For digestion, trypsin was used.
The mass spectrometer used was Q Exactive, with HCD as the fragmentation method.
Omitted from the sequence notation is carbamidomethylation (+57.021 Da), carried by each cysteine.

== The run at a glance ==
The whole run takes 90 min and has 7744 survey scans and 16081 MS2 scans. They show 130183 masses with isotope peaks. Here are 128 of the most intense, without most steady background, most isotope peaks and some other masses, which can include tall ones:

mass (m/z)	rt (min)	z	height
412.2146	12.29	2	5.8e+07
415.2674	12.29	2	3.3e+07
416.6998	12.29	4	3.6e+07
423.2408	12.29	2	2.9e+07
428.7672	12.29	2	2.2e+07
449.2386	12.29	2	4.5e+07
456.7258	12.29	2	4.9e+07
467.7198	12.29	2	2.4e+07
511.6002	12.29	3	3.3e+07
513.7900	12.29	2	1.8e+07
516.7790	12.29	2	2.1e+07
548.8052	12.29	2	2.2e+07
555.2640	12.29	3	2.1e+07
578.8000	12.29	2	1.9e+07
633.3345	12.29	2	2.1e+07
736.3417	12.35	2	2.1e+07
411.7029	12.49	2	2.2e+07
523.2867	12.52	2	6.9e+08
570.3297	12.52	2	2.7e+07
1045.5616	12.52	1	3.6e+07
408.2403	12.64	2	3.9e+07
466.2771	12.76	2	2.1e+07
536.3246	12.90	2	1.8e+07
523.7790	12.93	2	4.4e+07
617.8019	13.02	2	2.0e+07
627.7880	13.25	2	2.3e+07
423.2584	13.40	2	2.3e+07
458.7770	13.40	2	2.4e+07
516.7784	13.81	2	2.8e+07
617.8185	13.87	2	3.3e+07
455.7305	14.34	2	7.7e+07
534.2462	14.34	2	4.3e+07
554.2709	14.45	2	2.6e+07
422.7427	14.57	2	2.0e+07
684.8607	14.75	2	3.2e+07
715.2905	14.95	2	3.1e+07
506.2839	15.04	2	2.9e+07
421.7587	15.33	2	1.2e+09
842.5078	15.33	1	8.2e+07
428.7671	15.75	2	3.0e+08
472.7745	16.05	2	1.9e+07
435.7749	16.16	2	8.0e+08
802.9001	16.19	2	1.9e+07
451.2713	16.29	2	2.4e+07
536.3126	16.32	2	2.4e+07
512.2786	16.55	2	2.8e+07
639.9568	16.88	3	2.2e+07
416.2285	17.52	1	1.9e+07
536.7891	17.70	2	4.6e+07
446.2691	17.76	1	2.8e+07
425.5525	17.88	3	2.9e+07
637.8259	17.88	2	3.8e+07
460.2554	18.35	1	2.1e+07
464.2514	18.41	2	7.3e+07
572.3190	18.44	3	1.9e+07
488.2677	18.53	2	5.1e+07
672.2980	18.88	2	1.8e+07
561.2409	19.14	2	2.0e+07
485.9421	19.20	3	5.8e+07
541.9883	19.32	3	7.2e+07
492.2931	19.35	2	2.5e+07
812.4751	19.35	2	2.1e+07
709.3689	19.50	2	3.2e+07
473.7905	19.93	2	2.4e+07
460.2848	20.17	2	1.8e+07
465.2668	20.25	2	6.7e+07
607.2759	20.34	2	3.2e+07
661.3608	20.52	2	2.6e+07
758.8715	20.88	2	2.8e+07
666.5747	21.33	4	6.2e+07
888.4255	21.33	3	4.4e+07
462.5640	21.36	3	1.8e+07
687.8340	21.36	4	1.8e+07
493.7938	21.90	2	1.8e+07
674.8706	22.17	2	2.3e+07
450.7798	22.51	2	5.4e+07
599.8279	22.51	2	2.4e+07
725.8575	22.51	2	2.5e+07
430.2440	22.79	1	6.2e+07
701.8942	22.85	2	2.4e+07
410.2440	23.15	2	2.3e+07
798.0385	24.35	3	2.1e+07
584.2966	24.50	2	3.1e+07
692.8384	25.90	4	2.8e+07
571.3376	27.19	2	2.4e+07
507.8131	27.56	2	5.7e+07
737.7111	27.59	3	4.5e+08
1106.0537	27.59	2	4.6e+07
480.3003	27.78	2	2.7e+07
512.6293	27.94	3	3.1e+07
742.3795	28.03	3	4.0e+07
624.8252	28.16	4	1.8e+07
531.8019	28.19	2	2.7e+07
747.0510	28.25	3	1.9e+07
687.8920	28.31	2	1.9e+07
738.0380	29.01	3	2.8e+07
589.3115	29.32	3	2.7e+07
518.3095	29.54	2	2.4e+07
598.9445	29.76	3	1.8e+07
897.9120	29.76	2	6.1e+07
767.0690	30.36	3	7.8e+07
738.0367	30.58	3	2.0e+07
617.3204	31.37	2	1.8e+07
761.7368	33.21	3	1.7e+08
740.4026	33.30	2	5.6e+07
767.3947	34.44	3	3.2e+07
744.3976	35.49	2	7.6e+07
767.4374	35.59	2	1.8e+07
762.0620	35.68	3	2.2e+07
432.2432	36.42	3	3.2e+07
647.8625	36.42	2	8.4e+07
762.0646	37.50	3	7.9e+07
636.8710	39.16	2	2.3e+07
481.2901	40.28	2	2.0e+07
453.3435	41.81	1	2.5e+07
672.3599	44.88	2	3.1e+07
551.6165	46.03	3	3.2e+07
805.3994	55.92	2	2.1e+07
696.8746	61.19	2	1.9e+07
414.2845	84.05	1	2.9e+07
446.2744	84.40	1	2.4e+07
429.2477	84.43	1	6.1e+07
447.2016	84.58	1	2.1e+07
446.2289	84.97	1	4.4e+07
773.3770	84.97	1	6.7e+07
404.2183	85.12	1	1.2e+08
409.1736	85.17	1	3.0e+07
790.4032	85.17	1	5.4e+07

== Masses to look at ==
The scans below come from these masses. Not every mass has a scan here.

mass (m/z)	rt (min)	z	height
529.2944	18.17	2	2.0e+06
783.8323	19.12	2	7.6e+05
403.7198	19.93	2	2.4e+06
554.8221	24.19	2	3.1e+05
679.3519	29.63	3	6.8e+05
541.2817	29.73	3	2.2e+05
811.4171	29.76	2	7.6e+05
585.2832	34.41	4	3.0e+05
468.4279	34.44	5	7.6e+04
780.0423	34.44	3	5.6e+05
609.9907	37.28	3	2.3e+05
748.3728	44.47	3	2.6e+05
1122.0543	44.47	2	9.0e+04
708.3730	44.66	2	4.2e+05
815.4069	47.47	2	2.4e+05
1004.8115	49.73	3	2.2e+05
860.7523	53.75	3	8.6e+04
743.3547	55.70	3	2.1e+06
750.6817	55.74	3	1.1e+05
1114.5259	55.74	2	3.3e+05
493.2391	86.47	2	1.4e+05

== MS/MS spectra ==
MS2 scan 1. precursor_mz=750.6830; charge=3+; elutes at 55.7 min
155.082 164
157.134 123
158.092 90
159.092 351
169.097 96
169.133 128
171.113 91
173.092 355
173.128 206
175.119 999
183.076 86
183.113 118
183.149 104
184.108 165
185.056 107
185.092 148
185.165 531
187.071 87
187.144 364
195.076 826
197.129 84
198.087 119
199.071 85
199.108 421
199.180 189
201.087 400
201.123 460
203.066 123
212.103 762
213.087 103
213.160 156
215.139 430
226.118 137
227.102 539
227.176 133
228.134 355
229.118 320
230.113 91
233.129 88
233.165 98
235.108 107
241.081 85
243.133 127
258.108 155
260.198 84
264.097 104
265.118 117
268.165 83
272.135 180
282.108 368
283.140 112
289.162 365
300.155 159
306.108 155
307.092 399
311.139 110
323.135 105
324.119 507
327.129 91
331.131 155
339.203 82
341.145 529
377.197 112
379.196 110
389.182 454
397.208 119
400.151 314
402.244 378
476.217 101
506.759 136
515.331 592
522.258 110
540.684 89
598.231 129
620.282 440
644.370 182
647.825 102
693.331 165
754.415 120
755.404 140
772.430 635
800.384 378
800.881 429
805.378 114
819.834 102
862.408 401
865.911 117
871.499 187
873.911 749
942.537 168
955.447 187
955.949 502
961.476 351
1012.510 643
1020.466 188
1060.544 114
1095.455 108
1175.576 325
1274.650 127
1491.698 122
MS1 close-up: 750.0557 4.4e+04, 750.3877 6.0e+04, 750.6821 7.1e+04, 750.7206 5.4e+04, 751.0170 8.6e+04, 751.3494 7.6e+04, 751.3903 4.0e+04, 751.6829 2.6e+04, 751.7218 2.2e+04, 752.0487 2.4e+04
What it could be:
  NPEYFVDCFNAVQELINR with a sodium ion in place of a proton (+21.982 Da) (unlocalised), strong, 90%
Labelled peaks: 158.092 y1-NH3+ | 175.119 y1+ | 184.108 a2+ | 195.076 b2-NH3+ | 212.103 b2+ | 272.135 y2-NH3+ | 289.162 y2+ | 323.135 b3-H2O+ | 324.119 b3-NH3+ | 341.145 b3+ | 402.244 y3+ | 515.331 y4+ | 644.370 y5+ | 754.415 y6-H2O+ | 755.404 y6-NH3+ | 772.430 y6+ | 800.384 y13++ | 800.881 y13++ M+1 | 871.499 y7+ | 873.911 y14++ | 942.537 y8+ | 955.447 y15++

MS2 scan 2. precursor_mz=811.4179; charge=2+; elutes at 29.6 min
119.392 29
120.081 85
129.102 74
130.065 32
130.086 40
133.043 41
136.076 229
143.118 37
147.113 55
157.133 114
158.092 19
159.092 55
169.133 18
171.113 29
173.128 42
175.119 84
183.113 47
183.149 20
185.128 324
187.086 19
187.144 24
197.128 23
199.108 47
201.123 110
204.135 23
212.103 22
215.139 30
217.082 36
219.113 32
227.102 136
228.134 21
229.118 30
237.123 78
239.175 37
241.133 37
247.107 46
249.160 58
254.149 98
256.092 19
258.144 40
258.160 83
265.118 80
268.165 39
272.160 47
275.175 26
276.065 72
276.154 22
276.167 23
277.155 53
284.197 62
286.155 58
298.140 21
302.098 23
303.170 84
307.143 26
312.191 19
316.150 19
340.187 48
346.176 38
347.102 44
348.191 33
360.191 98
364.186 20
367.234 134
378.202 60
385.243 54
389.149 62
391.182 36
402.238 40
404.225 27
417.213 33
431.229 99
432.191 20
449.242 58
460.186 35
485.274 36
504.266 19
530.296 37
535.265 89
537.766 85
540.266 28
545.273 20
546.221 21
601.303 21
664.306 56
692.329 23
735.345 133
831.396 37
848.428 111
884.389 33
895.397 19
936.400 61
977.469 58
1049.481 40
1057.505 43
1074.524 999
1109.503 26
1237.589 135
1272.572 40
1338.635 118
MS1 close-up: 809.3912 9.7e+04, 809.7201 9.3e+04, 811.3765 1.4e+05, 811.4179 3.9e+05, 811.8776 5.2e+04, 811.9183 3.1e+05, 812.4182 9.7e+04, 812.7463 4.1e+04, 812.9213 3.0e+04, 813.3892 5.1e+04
What it could be:
  LAVTYPEIAEMQTR, very strong, 99%
Labelled peaks: 136.076 imm. Y | 143.118 internal AV-CO | 157.133 a2+ | 158.092 y1-NH3+ | 171.113 internal AV | 173.128 internal VT-CO | 175.119 y1+ | 183.113 internal VT-H2O | 185.128 b2+ | 199.108 internal PE-CO | 201.123 internal VT | 227.102 internal PE | 237.123 internal TY-CO | 247.107 internal TY-H2O | 254.149 internal AVT-H2O | 265.118 internal TY | 272.160 internal AVT | 276.167 y2+ | 284.197 b3+ | 340.187 internal PEI | 346.176 internal VTY-H2O | 364.186 internal VTY | 367.234 b4-H2O+ | 385.243 b4+ | 389.149 internal EMQ | 404.225 y3+ | 460.186 internal AEMQ | 530.296 b5-H2O+ | 535.265 y4+ | 537.766 y9++ | 540.266 internal PEIAE | 664.306 y5+ | 735.345 y6+ | 831.396 y7-NH3+ | 848.428 y7+ | 977.469 y8+ | 1057.505 y9-NH3+ | 1074.524 y9+ | 1237.589 y10+ | 1338.635 y11+

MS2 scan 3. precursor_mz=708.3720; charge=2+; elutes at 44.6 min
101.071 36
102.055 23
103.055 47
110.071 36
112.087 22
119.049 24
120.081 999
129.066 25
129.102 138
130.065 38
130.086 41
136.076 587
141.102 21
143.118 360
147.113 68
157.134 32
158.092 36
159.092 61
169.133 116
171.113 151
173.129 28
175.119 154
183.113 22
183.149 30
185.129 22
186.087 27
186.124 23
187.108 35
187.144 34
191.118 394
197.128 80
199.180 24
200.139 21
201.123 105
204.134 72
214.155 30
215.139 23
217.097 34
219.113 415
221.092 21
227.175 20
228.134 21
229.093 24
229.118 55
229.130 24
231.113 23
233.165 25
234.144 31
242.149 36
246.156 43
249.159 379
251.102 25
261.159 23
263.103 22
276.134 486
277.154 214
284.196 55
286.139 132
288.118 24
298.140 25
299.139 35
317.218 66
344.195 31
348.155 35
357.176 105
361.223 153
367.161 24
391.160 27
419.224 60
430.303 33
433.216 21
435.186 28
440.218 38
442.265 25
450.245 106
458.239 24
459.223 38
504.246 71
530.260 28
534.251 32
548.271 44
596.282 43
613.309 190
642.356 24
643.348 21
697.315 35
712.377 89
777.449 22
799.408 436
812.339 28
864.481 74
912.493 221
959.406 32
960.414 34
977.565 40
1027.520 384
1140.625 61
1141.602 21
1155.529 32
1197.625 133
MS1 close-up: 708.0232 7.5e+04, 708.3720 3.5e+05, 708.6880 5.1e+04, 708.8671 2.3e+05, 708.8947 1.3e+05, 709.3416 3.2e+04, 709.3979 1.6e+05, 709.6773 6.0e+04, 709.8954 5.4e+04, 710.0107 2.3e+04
What it could be:
  FAGIDISVYGFAR, very strong, 99%
Labelled peaks: 101.071 internal AG-CO | 112.087 imm. R-NH3 | 120.081 imm. F | 129.066 internal AG | 136.076 imm. Y | 143.118 internal GI-CO | 158.092 y1-NH3+ | 171.113 internal GI | 173.129 internal IS-CO | 175.119 y1+ | 183.113 internal IS-H2O | 187.108 internal SV | 191.118 a2+ | 201.123 internal IS | 219.113 b2+ | 221.092 internal YG | 229.118 internal ID | 229.130 y2-NH3+ | 242.149 internal AGI | 246.156 y2+ | 276.134 b3+ | 286.139 internal GID | 357.176 internal AGID | 433.216 y4-NH3+ | 450.245 y4+ | 504.246 b5+ | 596.282 y5-NH3+ | 613.309 y5+ | 712.377 y6+ | 799.408 y7+ | 912.493 y8+ | 1027.520 y9+ | 1197.625 y11+
Probable second peptide in the scan: LYYISAEFLIGK, charge 2, m/z 708.90; its peaks: 147.113 y1+ | 204.134 y2+ | 277.154 b2+ | 317.218 y3+ | 430.303 y4+ | 440.218 b3+ | 777.449 y7+ | 864.481 y8+ | 977.565 y9+ | 1140.625 y10+

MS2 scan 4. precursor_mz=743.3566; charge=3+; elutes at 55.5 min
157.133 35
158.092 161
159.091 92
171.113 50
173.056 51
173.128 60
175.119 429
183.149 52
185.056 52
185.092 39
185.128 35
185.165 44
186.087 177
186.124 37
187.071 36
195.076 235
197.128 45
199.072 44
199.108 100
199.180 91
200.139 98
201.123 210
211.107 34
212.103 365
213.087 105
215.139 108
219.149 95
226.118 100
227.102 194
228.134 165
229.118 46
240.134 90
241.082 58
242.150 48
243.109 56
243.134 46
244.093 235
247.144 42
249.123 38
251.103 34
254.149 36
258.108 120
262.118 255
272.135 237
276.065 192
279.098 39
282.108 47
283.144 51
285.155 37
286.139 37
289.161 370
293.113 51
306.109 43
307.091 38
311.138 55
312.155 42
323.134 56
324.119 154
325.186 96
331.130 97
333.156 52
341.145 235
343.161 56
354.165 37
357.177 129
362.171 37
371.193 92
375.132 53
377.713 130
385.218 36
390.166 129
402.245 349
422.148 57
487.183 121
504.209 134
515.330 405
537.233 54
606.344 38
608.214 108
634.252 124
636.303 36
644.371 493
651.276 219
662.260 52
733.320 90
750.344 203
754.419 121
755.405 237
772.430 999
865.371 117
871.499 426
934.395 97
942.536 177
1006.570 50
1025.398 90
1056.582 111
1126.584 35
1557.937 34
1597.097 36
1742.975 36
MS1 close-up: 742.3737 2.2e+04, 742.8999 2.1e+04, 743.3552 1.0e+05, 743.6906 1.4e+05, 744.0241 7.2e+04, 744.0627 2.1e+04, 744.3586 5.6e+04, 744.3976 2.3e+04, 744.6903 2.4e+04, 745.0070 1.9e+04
Against scan 1, the neutral mass is about 21.98 Da lighter. Shared peaks include scan 1's y1+, y2+, y3+, y4+, y5+, y6+, y7+ and y8+.
What it could be:
  NPEYFVDCFNAVQELINR, very strong, 99%
Labelled peaks: 158.092 y1-NH3+ | 171.113 internal AV | 175.119 y1+ | 186.087 internal NA | 195.076 b2-NH3+ | 199.108 internal PE-CO | 200.139 internal VQ-CO | 212.103 b2+ | 215.139 internal EL-CO | 219.149 internal FV-CO | 227.102 internal PE | 228.134 internal VQ | 243.134 internal EL | 247.144 internal FV | 258.108 internal QE | 262.118 internal FN | 272.135 y2-NH3+ | 276.065 internal DC | 283.144 internal YF-CO | 285.155 internal NAV | 289.161 y2+ | 293.113 internal EY | 311.138 internal YF | 323.134 b3-H2O+ | 324.119 b3-NH3+ | 333.156 internal FNA | 341.145 b3+ | 357.177 internal VQE | 362.171 internal FVD | 371.193 internal QEL | 375.132 internal VDC | 377.713 y6-H2O++ | 385.218 y3-NH3+ | 390.166 internal PEY | 402.245 y3+ | 422.148 internal CFN | 487.183 b4-NH3+ | 504.209 b4+ | 515.330 y4+ | 537.233 internal PEYF | 634.252 b5-NH3+ | 636.303 internal PEYFV | 644.371 y5+ | 651.276 b5+ | 733.320 b6-NH3+ | 750.344 b6+ | 754.419 y6-H2O+ | 755.405 y6-NH3+ | 772.430 y6+ | 865.371 b7+ | 871.499 y7+ | 942.536 y8+ | 1025.398 b8+ | 1056.582 y9+

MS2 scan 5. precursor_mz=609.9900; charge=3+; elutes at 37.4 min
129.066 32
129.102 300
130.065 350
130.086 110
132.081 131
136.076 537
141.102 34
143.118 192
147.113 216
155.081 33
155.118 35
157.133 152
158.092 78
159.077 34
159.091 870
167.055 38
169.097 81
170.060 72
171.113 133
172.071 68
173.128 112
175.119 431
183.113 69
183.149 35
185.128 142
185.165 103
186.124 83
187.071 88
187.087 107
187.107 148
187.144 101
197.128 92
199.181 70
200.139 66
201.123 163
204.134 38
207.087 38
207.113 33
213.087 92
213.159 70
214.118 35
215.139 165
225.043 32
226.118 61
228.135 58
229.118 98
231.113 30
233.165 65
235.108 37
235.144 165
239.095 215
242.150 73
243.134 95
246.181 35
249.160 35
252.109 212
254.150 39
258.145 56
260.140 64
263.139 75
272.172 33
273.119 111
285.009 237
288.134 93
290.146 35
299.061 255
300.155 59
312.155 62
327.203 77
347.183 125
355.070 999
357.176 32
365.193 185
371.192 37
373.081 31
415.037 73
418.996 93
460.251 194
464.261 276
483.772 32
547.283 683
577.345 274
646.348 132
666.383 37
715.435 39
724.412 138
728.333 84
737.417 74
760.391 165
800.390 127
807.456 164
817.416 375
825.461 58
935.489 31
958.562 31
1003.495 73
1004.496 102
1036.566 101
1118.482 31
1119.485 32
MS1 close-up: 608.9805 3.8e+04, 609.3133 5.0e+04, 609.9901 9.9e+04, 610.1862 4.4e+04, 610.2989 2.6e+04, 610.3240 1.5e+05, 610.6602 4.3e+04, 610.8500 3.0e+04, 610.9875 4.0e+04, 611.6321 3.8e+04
What it could be:
  HNLVLFTWGNVSGIDR, very strong, 99%
Labelled peaks: 158.092 y1-NH3+ | 159.091 imm. W | 175.119 y1+ | 252.109 b2+ | 258.145 internal SGI | 273.119 y2-NH3+ | 290.146 y2+ | 327.203 internal NLV | 347.183 b3-H2O+ | 365.193 b3+ | 460.251 y4+ | 464.261 b4+ | 547.283 y5+ | 577.345 b5+ | 646.348 y6+ | 724.412 b6+ | 760.391 y7+ | 800.390 y8-NH3+ | 807.456 b7-H2O+ | 817.416 y8+ | 825.461 b7+ | 1003.495 y9+

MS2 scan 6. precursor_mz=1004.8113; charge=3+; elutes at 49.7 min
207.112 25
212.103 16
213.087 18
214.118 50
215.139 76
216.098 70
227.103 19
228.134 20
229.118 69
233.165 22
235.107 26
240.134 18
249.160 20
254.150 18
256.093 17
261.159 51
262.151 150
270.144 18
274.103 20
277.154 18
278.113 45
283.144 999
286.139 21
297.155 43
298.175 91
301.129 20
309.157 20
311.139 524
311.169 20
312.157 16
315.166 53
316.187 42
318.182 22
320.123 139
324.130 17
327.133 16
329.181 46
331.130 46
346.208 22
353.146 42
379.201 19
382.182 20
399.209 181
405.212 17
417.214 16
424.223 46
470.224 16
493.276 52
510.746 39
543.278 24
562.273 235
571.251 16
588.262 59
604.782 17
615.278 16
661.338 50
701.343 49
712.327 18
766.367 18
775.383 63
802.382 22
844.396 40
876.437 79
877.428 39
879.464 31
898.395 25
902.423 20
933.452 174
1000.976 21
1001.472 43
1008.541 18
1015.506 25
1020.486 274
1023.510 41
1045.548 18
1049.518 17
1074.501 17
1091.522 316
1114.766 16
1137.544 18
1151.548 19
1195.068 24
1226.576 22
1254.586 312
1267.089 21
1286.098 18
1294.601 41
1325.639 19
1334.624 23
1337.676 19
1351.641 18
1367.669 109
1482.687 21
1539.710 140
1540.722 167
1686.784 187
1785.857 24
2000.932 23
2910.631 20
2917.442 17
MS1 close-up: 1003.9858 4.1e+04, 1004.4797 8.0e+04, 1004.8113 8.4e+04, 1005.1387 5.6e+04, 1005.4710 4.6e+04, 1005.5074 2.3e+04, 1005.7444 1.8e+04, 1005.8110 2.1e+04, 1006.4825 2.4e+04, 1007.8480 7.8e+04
What it could be:
  YFLGGSSADLTNVFGDIYASGTNVYHSR picked at isotope +1, very strong, 99%
Labelled peaks: 207.112 internal YA-CO | 214.118 internal NV | 215.139 internal LT | 216.098 internal TN | 228.134 internal LGG | 229.118 internal DL | 233.165 internal FL-CO | 235.107 internal YA | 249.160 internal IY-CO | 256.093 internal SAD-H2O | 261.159 internal FL | 262.151 y2+ | 274.103 internal SAD | 277.154 internal IY | 283.144 a2+ | 286.139 internal GDI | 297.155 internal TNV-H2O | 301.129 internal YH | 311.139 b2+ | 311.169 internal LTN-H2O | 315.166 internal TNV | 318.182 internal FLG | 320.123 internal FGD | 329.181 internal LTN | 382.182 y3-NH3+ | 399.209 y3+ | 424.223 b3+ | 510.746 y9++ | 562.273 y4+ | 661.338 y5+ | 712.327 b7+ | 775.383 y6+ | 876.437 y7+ | 898.395 b9+ | 933.452 y8+ | 1000.976 y18++ | 1001.472 y18++ M+1 | 1020.486 y9+ | 1074.501 y10-NH3+ | 1091.522 y10+ | 1226.576 b12+ | 1254.586 y11+ | 1286.098 y25-NH3++ | 1294.601 y25++ | 1325.639 b13+ | 1367.669 y12+ | 1482.687 y13+ | 1539.710 y14+ | 1540.722 y14+ M+1 | 1686.784 y15+ | 1785.857 y16+ | 2000.932 y18+

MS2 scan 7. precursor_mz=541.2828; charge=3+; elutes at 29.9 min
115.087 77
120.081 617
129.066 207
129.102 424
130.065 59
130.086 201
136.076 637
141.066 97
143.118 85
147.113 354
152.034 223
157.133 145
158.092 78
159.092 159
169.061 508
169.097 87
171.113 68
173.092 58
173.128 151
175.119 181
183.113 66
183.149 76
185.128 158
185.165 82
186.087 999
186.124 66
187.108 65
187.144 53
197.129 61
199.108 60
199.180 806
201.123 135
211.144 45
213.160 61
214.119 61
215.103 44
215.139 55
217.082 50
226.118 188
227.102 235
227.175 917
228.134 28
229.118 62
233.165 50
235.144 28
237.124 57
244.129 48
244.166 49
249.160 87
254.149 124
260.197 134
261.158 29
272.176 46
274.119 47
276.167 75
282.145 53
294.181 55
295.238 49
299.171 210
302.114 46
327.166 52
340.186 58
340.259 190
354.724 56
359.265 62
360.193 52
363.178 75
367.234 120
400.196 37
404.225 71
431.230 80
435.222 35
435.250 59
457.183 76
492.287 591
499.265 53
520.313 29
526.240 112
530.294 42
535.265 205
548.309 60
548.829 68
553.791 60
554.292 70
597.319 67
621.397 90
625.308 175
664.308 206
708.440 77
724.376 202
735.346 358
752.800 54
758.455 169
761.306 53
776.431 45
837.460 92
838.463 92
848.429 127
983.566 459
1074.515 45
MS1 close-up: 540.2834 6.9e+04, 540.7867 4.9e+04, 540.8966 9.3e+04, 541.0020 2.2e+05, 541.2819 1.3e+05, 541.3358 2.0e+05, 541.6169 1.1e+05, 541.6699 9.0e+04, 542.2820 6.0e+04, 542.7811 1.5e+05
Same neutral mass as scan 2, in a different charge state and at about the same time. The peaks in common include that scan's y1+, y2+, y3+, y4+, y5+, y6+, y7+ and y9+.
What it could be:
  LAVTYPEIAEMQTR, very strong, 99%
Labelled peaks: 136.076 imm. Y | 157.133 a2+ | 158.092 y1-NH3+ | 175.119 y1+ | 185.128 b2+ | 276.167 y2+ | 367.234 b4-H2O+ | 404.225 y3+ | 520.313 a5+ | 530.294 b5-H2O+ | 535.265 y4+ | 548.309 b5+ | 664.308 y5+ | 735.346 y6+ | 848.429 y7+ | 1074.515 y9+

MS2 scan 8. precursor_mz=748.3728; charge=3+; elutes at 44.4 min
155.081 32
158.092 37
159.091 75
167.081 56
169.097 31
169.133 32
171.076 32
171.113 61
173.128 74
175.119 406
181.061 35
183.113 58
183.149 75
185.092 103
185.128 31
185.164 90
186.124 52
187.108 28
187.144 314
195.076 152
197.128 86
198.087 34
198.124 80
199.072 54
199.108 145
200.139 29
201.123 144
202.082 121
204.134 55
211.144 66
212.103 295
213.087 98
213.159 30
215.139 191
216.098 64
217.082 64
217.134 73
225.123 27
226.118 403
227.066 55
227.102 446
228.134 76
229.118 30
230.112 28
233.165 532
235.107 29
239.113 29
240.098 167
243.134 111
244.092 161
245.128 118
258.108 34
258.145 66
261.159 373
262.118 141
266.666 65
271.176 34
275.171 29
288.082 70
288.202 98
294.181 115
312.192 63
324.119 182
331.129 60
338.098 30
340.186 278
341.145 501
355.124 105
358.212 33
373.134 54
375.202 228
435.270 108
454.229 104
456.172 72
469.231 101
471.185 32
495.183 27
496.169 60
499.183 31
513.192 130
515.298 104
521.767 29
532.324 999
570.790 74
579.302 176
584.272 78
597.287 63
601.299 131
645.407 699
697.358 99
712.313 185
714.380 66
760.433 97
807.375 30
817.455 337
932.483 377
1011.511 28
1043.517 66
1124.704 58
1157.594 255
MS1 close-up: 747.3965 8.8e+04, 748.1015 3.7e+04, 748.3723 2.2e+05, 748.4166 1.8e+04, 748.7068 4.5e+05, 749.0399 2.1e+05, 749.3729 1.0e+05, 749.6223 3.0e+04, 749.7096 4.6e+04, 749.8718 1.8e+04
What it could be:
  LFNPEIEQDPQDGDIPFIR, very strong, 99%
Labelled peaks: 158.092 y1-NH3+ | 175.119 y1+ | 183.149 internal IP-CO | 185.092 internal DP-CO | 198.124 internal PQ-CO | 199.108 internal PE-CO | 201.123 internal DI-CO | 211.144 internal IP | 212.103 internal NP | 213.087 internal DP | 215.139 internal EI-CO | 216.098 internal QD-CO | 217.134 internal PF-CO | 225.123 internal EI-H2O | 226.118 internal PQ | 227.102 internal PE | 229.118 internal DI | 230.112 internal EQ-CO | 233.165 a2+ | 240.098 internal EQ-H2O | 243.134 internal EI | 244.092 internal QD | 245.128 internal PF | 258.108 internal EQ | 261.159 b2+ | 262.118 internal FN | 266.666 y4++ | 271.176 y2-NH3+ | 288.082 internal DGD | 288.202 y2+ | 340.186 internal PEI | 341.145 internal NPE | 355.124 internal EQD-H2O | 358.212 internal IPF | 373.134 internal EQD | 375.202 b3+ | 435.270 y3+ | 454.229 internal NPEI | 456.172 internal DPQD | 469.231 internal PEIE | 513.192 internal PQDGD | 515.298 y4-NH3+ | 521.767 y9-H2O++ | 532.324 y4+ | 570.790 y10-NH3++ | 579.302 y10++ | 584.272 b5-NH3+ | 597.287 internal PEIEQ | 601.299 b5+ | 645.407 y5+ | 697.358 b6-NH3+ | 712.313 internal PEIEQD | 714.380 b6+ | 760.433 y6+ | 817.455 y7+ | 932.483 y8+ | 1043.517 y9-NH3+ | 1157.594 y10+

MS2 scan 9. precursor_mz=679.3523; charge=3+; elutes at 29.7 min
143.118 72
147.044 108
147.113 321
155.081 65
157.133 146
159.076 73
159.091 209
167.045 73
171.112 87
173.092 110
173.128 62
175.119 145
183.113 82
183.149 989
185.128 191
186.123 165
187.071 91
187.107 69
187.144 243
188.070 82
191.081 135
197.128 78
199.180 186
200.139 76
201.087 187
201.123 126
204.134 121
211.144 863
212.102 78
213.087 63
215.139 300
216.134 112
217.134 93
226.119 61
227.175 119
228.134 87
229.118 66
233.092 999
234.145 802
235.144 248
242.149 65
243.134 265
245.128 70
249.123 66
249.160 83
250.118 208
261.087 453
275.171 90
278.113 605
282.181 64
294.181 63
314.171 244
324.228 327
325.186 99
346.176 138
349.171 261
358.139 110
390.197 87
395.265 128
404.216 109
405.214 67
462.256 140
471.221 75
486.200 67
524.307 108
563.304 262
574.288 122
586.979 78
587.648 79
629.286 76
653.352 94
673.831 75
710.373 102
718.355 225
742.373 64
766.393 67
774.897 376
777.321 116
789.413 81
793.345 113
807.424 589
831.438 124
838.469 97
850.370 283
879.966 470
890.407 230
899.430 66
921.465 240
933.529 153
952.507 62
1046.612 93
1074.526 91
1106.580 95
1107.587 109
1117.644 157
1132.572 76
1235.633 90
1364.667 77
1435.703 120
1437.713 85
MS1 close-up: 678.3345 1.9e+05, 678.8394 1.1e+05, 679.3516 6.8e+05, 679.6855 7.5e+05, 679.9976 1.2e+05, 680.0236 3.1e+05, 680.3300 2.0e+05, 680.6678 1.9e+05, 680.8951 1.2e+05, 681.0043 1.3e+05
What it could be:
  YNPLLAEEGKNPFTLDSK, very strong, 99%
Labelled peaks: 147.113 y1+ | 216.134 y2-H2O+ | 234.145 y2+ | 250.118 a2+ | 261.087 b2-NH3+ | 278.113 b2+ | 314.171 internal LAE | 324.228 internal PLL | 325.186 internal NPL | 346.176 internal PFT | 349.171 y3+ | 358.139 b3-NH3+ | 395.265 internal PLLA | 404.216 y7++ | 462.256 y4+ | 471.221 b4-NH3+ | 524.307 internal PLLAE | 563.304 y5+ | 574.288 internal PFTLD | 586.979 y16+++ | 653.352 internal PLLAEE | 673.831 y12-H2O++ | 710.373 y6+ | 718.355 y13++ | 774.897 y14++ | 789.413 y7-H2O+ | 807.424 y7+ | 831.438 y15++ | 879.966 y16++ | 921.465 y8+ | 1106.580 y10+ | 1107.587 y10+ M+1 | 1235.633 y11+ | 1364.667 y12+ | 1435.703 y13+

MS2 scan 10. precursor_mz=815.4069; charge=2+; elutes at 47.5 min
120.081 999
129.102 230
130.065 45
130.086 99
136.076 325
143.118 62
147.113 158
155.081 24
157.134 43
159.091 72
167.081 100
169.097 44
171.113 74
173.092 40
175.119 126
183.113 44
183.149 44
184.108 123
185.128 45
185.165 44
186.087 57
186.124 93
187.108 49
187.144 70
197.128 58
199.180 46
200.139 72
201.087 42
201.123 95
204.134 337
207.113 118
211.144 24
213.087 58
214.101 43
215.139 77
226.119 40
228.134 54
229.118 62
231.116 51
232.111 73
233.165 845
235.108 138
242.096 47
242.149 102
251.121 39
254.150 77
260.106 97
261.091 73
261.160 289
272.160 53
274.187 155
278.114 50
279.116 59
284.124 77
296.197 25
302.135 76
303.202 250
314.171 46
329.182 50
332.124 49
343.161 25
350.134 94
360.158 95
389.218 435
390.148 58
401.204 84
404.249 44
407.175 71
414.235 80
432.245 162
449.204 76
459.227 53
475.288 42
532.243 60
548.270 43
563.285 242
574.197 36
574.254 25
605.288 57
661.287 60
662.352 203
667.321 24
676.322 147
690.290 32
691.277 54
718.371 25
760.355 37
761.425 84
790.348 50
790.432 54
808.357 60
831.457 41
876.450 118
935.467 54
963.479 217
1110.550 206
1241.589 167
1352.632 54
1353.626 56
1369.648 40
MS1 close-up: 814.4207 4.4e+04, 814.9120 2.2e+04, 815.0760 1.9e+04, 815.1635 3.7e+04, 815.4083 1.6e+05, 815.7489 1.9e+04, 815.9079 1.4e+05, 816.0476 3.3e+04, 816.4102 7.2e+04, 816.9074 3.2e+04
What it could be:
  FIQMFSDVVMEVGK, very strong, 99%
Labelled peaks: 120.081 imm. F | 129.102 y1-H2O+ | 130.086 y1-NH3+ | 147.113 y1+ | 186.124 y2-H2O+ | 187.108 y2-NH3+ | 201.123 internal EV-CO | 204.134 y2+ | 207.113 internal FS-CO | 229.118 internal EV | 231.116 internal VM | 232.111 internal QM-CO | 233.165 a2+ | 235.108 internal FS | 242.149 internal IQ | 251.121 internal MF-CO | 260.106 internal QM | 261.091 internal ME | 261.160 b2+ | 279.116 internal MF | 284.124 internal SDV-H2O | 302.135 internal SDV | 303.202 y3+ | 314.171 internal DVV | 332.124 internal FSD-H2O | 350.134 internal FSD | 360.158 internal VME | 389.218 b3+ | 401.204 internal SDVV | 407.175 internal QMF | 414.235 y4-H2O+ | 432.245 y4+ | 449.204 internal FSDV | 459.227 internal VVME | 563.285 y5+ | 662.352 y6+ | 667.321 b5+ | 676.322 y12-H2O++ | 761.425 y7+ | 876.450 y8+ | 963.479 y9+ | 1110.550 y10+ | 1241.589 y11+ | 1352.632 y12-NH3+ | 1353.626 y12-NH3+ M+1 | 1369.648 y12+

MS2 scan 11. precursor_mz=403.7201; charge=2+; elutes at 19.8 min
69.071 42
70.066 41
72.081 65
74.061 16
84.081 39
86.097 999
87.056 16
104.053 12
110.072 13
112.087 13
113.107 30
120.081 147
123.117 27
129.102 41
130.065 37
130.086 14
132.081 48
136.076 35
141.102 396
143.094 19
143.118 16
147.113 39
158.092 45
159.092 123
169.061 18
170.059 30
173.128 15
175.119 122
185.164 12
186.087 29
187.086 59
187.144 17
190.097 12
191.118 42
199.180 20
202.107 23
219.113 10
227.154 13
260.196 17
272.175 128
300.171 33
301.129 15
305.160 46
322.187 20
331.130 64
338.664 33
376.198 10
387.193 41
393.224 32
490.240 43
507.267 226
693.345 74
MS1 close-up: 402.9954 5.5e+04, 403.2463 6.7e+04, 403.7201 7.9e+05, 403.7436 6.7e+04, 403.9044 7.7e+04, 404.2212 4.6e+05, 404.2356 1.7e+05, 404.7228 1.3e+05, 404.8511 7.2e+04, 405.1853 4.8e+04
What it could be:
  KGNNAFR, strong, 90%
Labelled peaks: 84.081 imm. K-NH3 | 87.056 imm. N | 112.087 imm. R-NH3 | 120.081 imm. F | 158.092 y1-NH3+ | 175.119 y1+ | 305.160 y2-NH3+ | 322.187 y2+ | 376.198 y3-NH3+ | 393.224 y3+ | 490.240 y4-NH3+ | 507.267 y4+

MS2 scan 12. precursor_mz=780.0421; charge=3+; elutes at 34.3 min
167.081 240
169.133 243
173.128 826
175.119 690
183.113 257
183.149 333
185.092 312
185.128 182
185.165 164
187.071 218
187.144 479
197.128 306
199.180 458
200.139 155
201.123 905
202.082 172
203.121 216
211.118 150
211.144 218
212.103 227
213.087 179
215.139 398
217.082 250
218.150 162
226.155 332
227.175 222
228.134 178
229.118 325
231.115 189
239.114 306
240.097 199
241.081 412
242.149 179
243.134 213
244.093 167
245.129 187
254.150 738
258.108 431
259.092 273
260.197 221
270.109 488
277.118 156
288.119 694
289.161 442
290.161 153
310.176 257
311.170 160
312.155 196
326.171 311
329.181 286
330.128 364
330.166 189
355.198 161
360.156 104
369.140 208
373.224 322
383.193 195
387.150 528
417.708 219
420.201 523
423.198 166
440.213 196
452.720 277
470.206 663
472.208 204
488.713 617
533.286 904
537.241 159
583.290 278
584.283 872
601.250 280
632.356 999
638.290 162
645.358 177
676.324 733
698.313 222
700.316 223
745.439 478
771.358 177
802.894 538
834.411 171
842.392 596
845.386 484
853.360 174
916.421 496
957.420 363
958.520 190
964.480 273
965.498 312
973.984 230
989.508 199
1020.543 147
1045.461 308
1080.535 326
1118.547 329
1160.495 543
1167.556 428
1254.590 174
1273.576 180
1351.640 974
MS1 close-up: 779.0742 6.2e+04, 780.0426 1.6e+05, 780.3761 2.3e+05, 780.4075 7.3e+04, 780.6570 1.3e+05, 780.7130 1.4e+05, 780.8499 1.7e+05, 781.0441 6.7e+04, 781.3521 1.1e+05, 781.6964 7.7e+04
What it could be:
  SLQEEFPGVPSPLDAAVECHR, very strong, 99%
Labelled peaks: 173.128 a2+ | 175.119 y1+ | 183.113 b2-H2O+ | 201.123 b2+ | 242.149 internal AAV | 254.150 internal PGV | 258.108 internal DAA | 311.170 b3-H2O+ | 312.155 b3-NH3+ | 326.171 internal PLD | 329.181 b3+ | 369.140 internal QEE-H2O | 387.150 internal QEE | 440.213 b4-H2O+ | 470.206 y8-H2O++ | 472.208 y3+ | 584.283 y10++ | 601.250 y4+ | 676.324 y12++ | 700.316 y5+ | 771.358 y6+ | 802.894 y15++ | 842.392 y7+ | 957.420 y8+ | 1167.556 y10+ | 1254.590 y11+ | 1351.640 y12+

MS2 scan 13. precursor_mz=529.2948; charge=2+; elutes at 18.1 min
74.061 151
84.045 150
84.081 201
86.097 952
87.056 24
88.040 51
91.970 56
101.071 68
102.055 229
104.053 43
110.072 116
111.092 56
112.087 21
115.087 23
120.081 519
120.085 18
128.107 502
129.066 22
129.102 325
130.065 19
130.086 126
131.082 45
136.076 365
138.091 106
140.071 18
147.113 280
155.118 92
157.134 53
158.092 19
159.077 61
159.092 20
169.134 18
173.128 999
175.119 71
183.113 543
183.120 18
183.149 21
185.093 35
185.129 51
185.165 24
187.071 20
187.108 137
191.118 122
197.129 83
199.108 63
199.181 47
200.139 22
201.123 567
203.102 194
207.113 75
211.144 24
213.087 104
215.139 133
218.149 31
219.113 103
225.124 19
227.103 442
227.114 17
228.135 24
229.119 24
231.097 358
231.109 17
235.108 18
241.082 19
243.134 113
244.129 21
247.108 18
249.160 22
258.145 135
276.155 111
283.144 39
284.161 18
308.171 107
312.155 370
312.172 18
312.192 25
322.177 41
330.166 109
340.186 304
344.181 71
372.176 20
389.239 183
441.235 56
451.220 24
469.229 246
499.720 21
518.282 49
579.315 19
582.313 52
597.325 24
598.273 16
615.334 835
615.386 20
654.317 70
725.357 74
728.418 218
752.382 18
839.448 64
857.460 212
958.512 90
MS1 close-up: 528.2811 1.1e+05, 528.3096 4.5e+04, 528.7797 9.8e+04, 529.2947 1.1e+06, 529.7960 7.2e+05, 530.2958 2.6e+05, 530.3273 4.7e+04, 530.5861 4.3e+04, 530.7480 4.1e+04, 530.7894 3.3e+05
What it could be:
  VTELPELEK, very strong, 99%
Labelled peaks: 74.061 imm. T | 84.045 imm. E-H2O | 84.081 imm. K-NH3 | 86.097 imm. L/I | 102.055 imm. E | 129.102 y1-H2O+ | 130.086 y1-NH3+ | 147.113 y1+ | 173.128 a2+ | 183.113 b2-H2O+ | 183.149 internal LP-CO | 199.108 internal PE-CO | 201.123 b2+ | 203.102 internal TE-CO | 211.144 internal LP | 213.087 internal TE-H2O | 215.139 internal EL-CO | 225.124 internal EL-H2O | 227.103 internal PE | 231.097 internal TE | 243.134 internal EL | 258.145 y2-H2O+ | 276.155 y2+ | 308.171 y5++ | 312.155 b3-H2O+ | 322.177 internal ELP-H2O | 330.166 b3+ | 340.186 internal ELP | 344.181 internal TEL | 372.176 internal ELE | 389.239 y3+ | 441.235 internal TELP | 469.229 internal ELPE | 518.282 y4+ | 597.325 y5-H2O+ | 615.334 y5+ | 728.418 y6+ | 839.448 y7-H2O+ | 857.460 y7+ | 958.512 y8+

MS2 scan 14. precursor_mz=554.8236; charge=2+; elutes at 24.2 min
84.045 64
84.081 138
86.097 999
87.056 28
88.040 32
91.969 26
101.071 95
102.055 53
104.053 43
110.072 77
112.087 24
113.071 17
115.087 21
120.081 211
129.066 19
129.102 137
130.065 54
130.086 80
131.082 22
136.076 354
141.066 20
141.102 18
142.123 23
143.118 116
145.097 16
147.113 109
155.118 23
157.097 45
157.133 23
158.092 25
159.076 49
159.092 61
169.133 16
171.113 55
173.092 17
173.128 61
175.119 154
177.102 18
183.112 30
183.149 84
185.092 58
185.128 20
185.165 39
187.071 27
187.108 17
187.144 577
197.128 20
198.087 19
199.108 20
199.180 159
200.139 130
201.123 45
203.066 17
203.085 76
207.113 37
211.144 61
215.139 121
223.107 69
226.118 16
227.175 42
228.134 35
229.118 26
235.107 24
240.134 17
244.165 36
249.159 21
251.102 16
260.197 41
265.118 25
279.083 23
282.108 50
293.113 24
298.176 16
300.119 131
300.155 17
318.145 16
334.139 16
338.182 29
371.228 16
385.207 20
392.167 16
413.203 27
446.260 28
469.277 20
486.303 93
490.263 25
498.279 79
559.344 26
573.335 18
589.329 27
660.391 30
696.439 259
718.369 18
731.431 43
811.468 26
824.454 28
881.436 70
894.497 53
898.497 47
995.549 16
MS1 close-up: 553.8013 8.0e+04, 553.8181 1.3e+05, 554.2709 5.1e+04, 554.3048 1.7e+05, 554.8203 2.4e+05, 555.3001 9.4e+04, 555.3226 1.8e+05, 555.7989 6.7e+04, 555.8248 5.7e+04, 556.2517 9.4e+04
What it could be:
  LPSDPIPTLR, very strong, 99%
Labelled peaks: 86.097 imm. L/I | 88.040 imm. D | 112.087 imm. R-NH3 | 158.092 y1-NH3+ | 175.119 y1+ | 183.149 a2+ | 211.144 b2+ | 282.108 internal PSD-H2O | 298.176 b3+ | 300.119 internal PSD | 385.207 a4+ | 413.203 b4+ | 469.277 y4-NH3+ | 486.303 y4+ | 498.279 y9++ | 696.439 y6+ | 811.468 y7+ | 898.497 y8+ | 995.549 y9+

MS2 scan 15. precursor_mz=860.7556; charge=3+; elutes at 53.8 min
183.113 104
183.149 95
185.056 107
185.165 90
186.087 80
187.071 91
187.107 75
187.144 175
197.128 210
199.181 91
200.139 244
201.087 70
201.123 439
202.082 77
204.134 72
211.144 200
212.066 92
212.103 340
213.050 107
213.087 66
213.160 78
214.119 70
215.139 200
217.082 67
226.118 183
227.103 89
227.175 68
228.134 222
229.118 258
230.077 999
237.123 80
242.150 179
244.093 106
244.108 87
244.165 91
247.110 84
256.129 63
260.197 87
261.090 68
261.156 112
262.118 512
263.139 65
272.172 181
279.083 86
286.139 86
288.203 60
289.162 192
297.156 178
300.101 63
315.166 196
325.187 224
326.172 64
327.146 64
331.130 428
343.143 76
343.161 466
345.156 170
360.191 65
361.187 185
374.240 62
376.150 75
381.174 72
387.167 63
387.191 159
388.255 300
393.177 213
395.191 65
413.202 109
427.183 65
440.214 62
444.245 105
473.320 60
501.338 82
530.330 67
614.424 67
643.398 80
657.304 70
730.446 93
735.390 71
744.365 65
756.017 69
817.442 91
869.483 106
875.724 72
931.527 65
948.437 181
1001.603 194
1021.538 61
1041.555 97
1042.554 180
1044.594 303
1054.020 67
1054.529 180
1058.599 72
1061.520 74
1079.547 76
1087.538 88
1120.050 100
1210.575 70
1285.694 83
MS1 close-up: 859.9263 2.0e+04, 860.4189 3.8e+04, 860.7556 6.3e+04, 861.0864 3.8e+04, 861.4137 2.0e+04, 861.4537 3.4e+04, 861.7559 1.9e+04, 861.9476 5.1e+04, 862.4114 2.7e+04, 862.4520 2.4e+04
What it could be:
  DNIMMVEGEMKEVSEQDLIGALK picked at isotope +1, strong, 85%
Labelled peaks: 202.082 a2+ | 212.066 b2-H2O+ | 213.050 b2-NH3+ | 230.077 b2+ | 260.197 y2+ | 315.166 a3+ | 343.161 b3+ | 388.255 y4+ | 501.338 y5+ | 614.424 y6+

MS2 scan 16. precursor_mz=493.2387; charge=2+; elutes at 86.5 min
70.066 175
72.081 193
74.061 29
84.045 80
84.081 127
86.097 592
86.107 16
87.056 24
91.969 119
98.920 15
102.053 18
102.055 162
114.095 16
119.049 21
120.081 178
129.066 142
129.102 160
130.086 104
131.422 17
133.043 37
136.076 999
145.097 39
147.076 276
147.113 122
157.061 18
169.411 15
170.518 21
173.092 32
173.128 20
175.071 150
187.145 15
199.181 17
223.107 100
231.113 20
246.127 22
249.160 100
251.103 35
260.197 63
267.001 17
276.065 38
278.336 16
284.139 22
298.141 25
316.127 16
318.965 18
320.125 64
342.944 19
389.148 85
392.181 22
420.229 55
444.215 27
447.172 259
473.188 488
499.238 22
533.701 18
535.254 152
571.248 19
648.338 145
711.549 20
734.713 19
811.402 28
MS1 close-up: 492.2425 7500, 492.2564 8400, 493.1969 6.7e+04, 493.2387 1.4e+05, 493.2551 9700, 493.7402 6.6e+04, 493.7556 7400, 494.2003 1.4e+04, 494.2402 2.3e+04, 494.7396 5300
What it could be:
  SSYLDCIK, very strong, 99%
Labelled peaks: 84.081 imm. K-NH3 | 86.097 imm. L/I | 129.102 y1-H2O+ | 130.086 y1-NH3+ | 133.043 imm. C(cam) | 136.076 imm. Y | 147.076 a2+ | 147.113 y1+ | 157.061 b2-H2O+ | 175.071 b2+ | 223.107 internal SY-CO | 251.103 internal SY | 260.197 y2+ | 276.065 internal DC | 320.125 b3-H2O+ | 389.148 internal LDC | 392.181 internal YLD | 420.229 y3+ | 535.254 y4+ | 648.338 y5+ | 811.402 y6+

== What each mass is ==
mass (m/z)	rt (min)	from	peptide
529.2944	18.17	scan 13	VTELPELEK
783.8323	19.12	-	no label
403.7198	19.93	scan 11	KGNNAFR
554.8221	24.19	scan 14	LPSDPIPTLR
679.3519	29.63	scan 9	YNPLLAEEGKNPFTLDSK
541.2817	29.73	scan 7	LAVTYPEIAEMQTR
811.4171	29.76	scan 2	LAVTYPEIAEMQTR
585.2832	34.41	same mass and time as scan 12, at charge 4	SLQEEFPGVPSPLDAAVECHR
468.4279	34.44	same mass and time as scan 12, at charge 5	SLQEEFPGVPSPLDAAVECHR
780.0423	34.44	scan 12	SLQEEFPGVPSPLDAAVECHR
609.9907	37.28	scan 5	HNLVLFTWGNVSGIDR
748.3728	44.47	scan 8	LFNPEIEQDPQDGDIPFIR
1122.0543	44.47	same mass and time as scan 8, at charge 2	LFNPEIEQDPQDGDIPFIR
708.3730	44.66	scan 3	FAGIDISVYGFAR
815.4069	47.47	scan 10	FIQMFSDVVMEVGK
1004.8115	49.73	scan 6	YFLGGSSADLTNVFGDIYASGTNVYHSR picked at isotope +1
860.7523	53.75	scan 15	DNIMMVEGEMKEVSEQDLIGALK picked at isotope +1
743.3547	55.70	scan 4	NPEYFVDCFNAVQELINR
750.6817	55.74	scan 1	NPEYFVDCFNAVQELINR + a sodium ion in place of a proton (+21.982 Da) (site open)
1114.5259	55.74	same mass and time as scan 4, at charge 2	NPEYFVDCFNAVQELINR
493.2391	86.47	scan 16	SSYLDCIK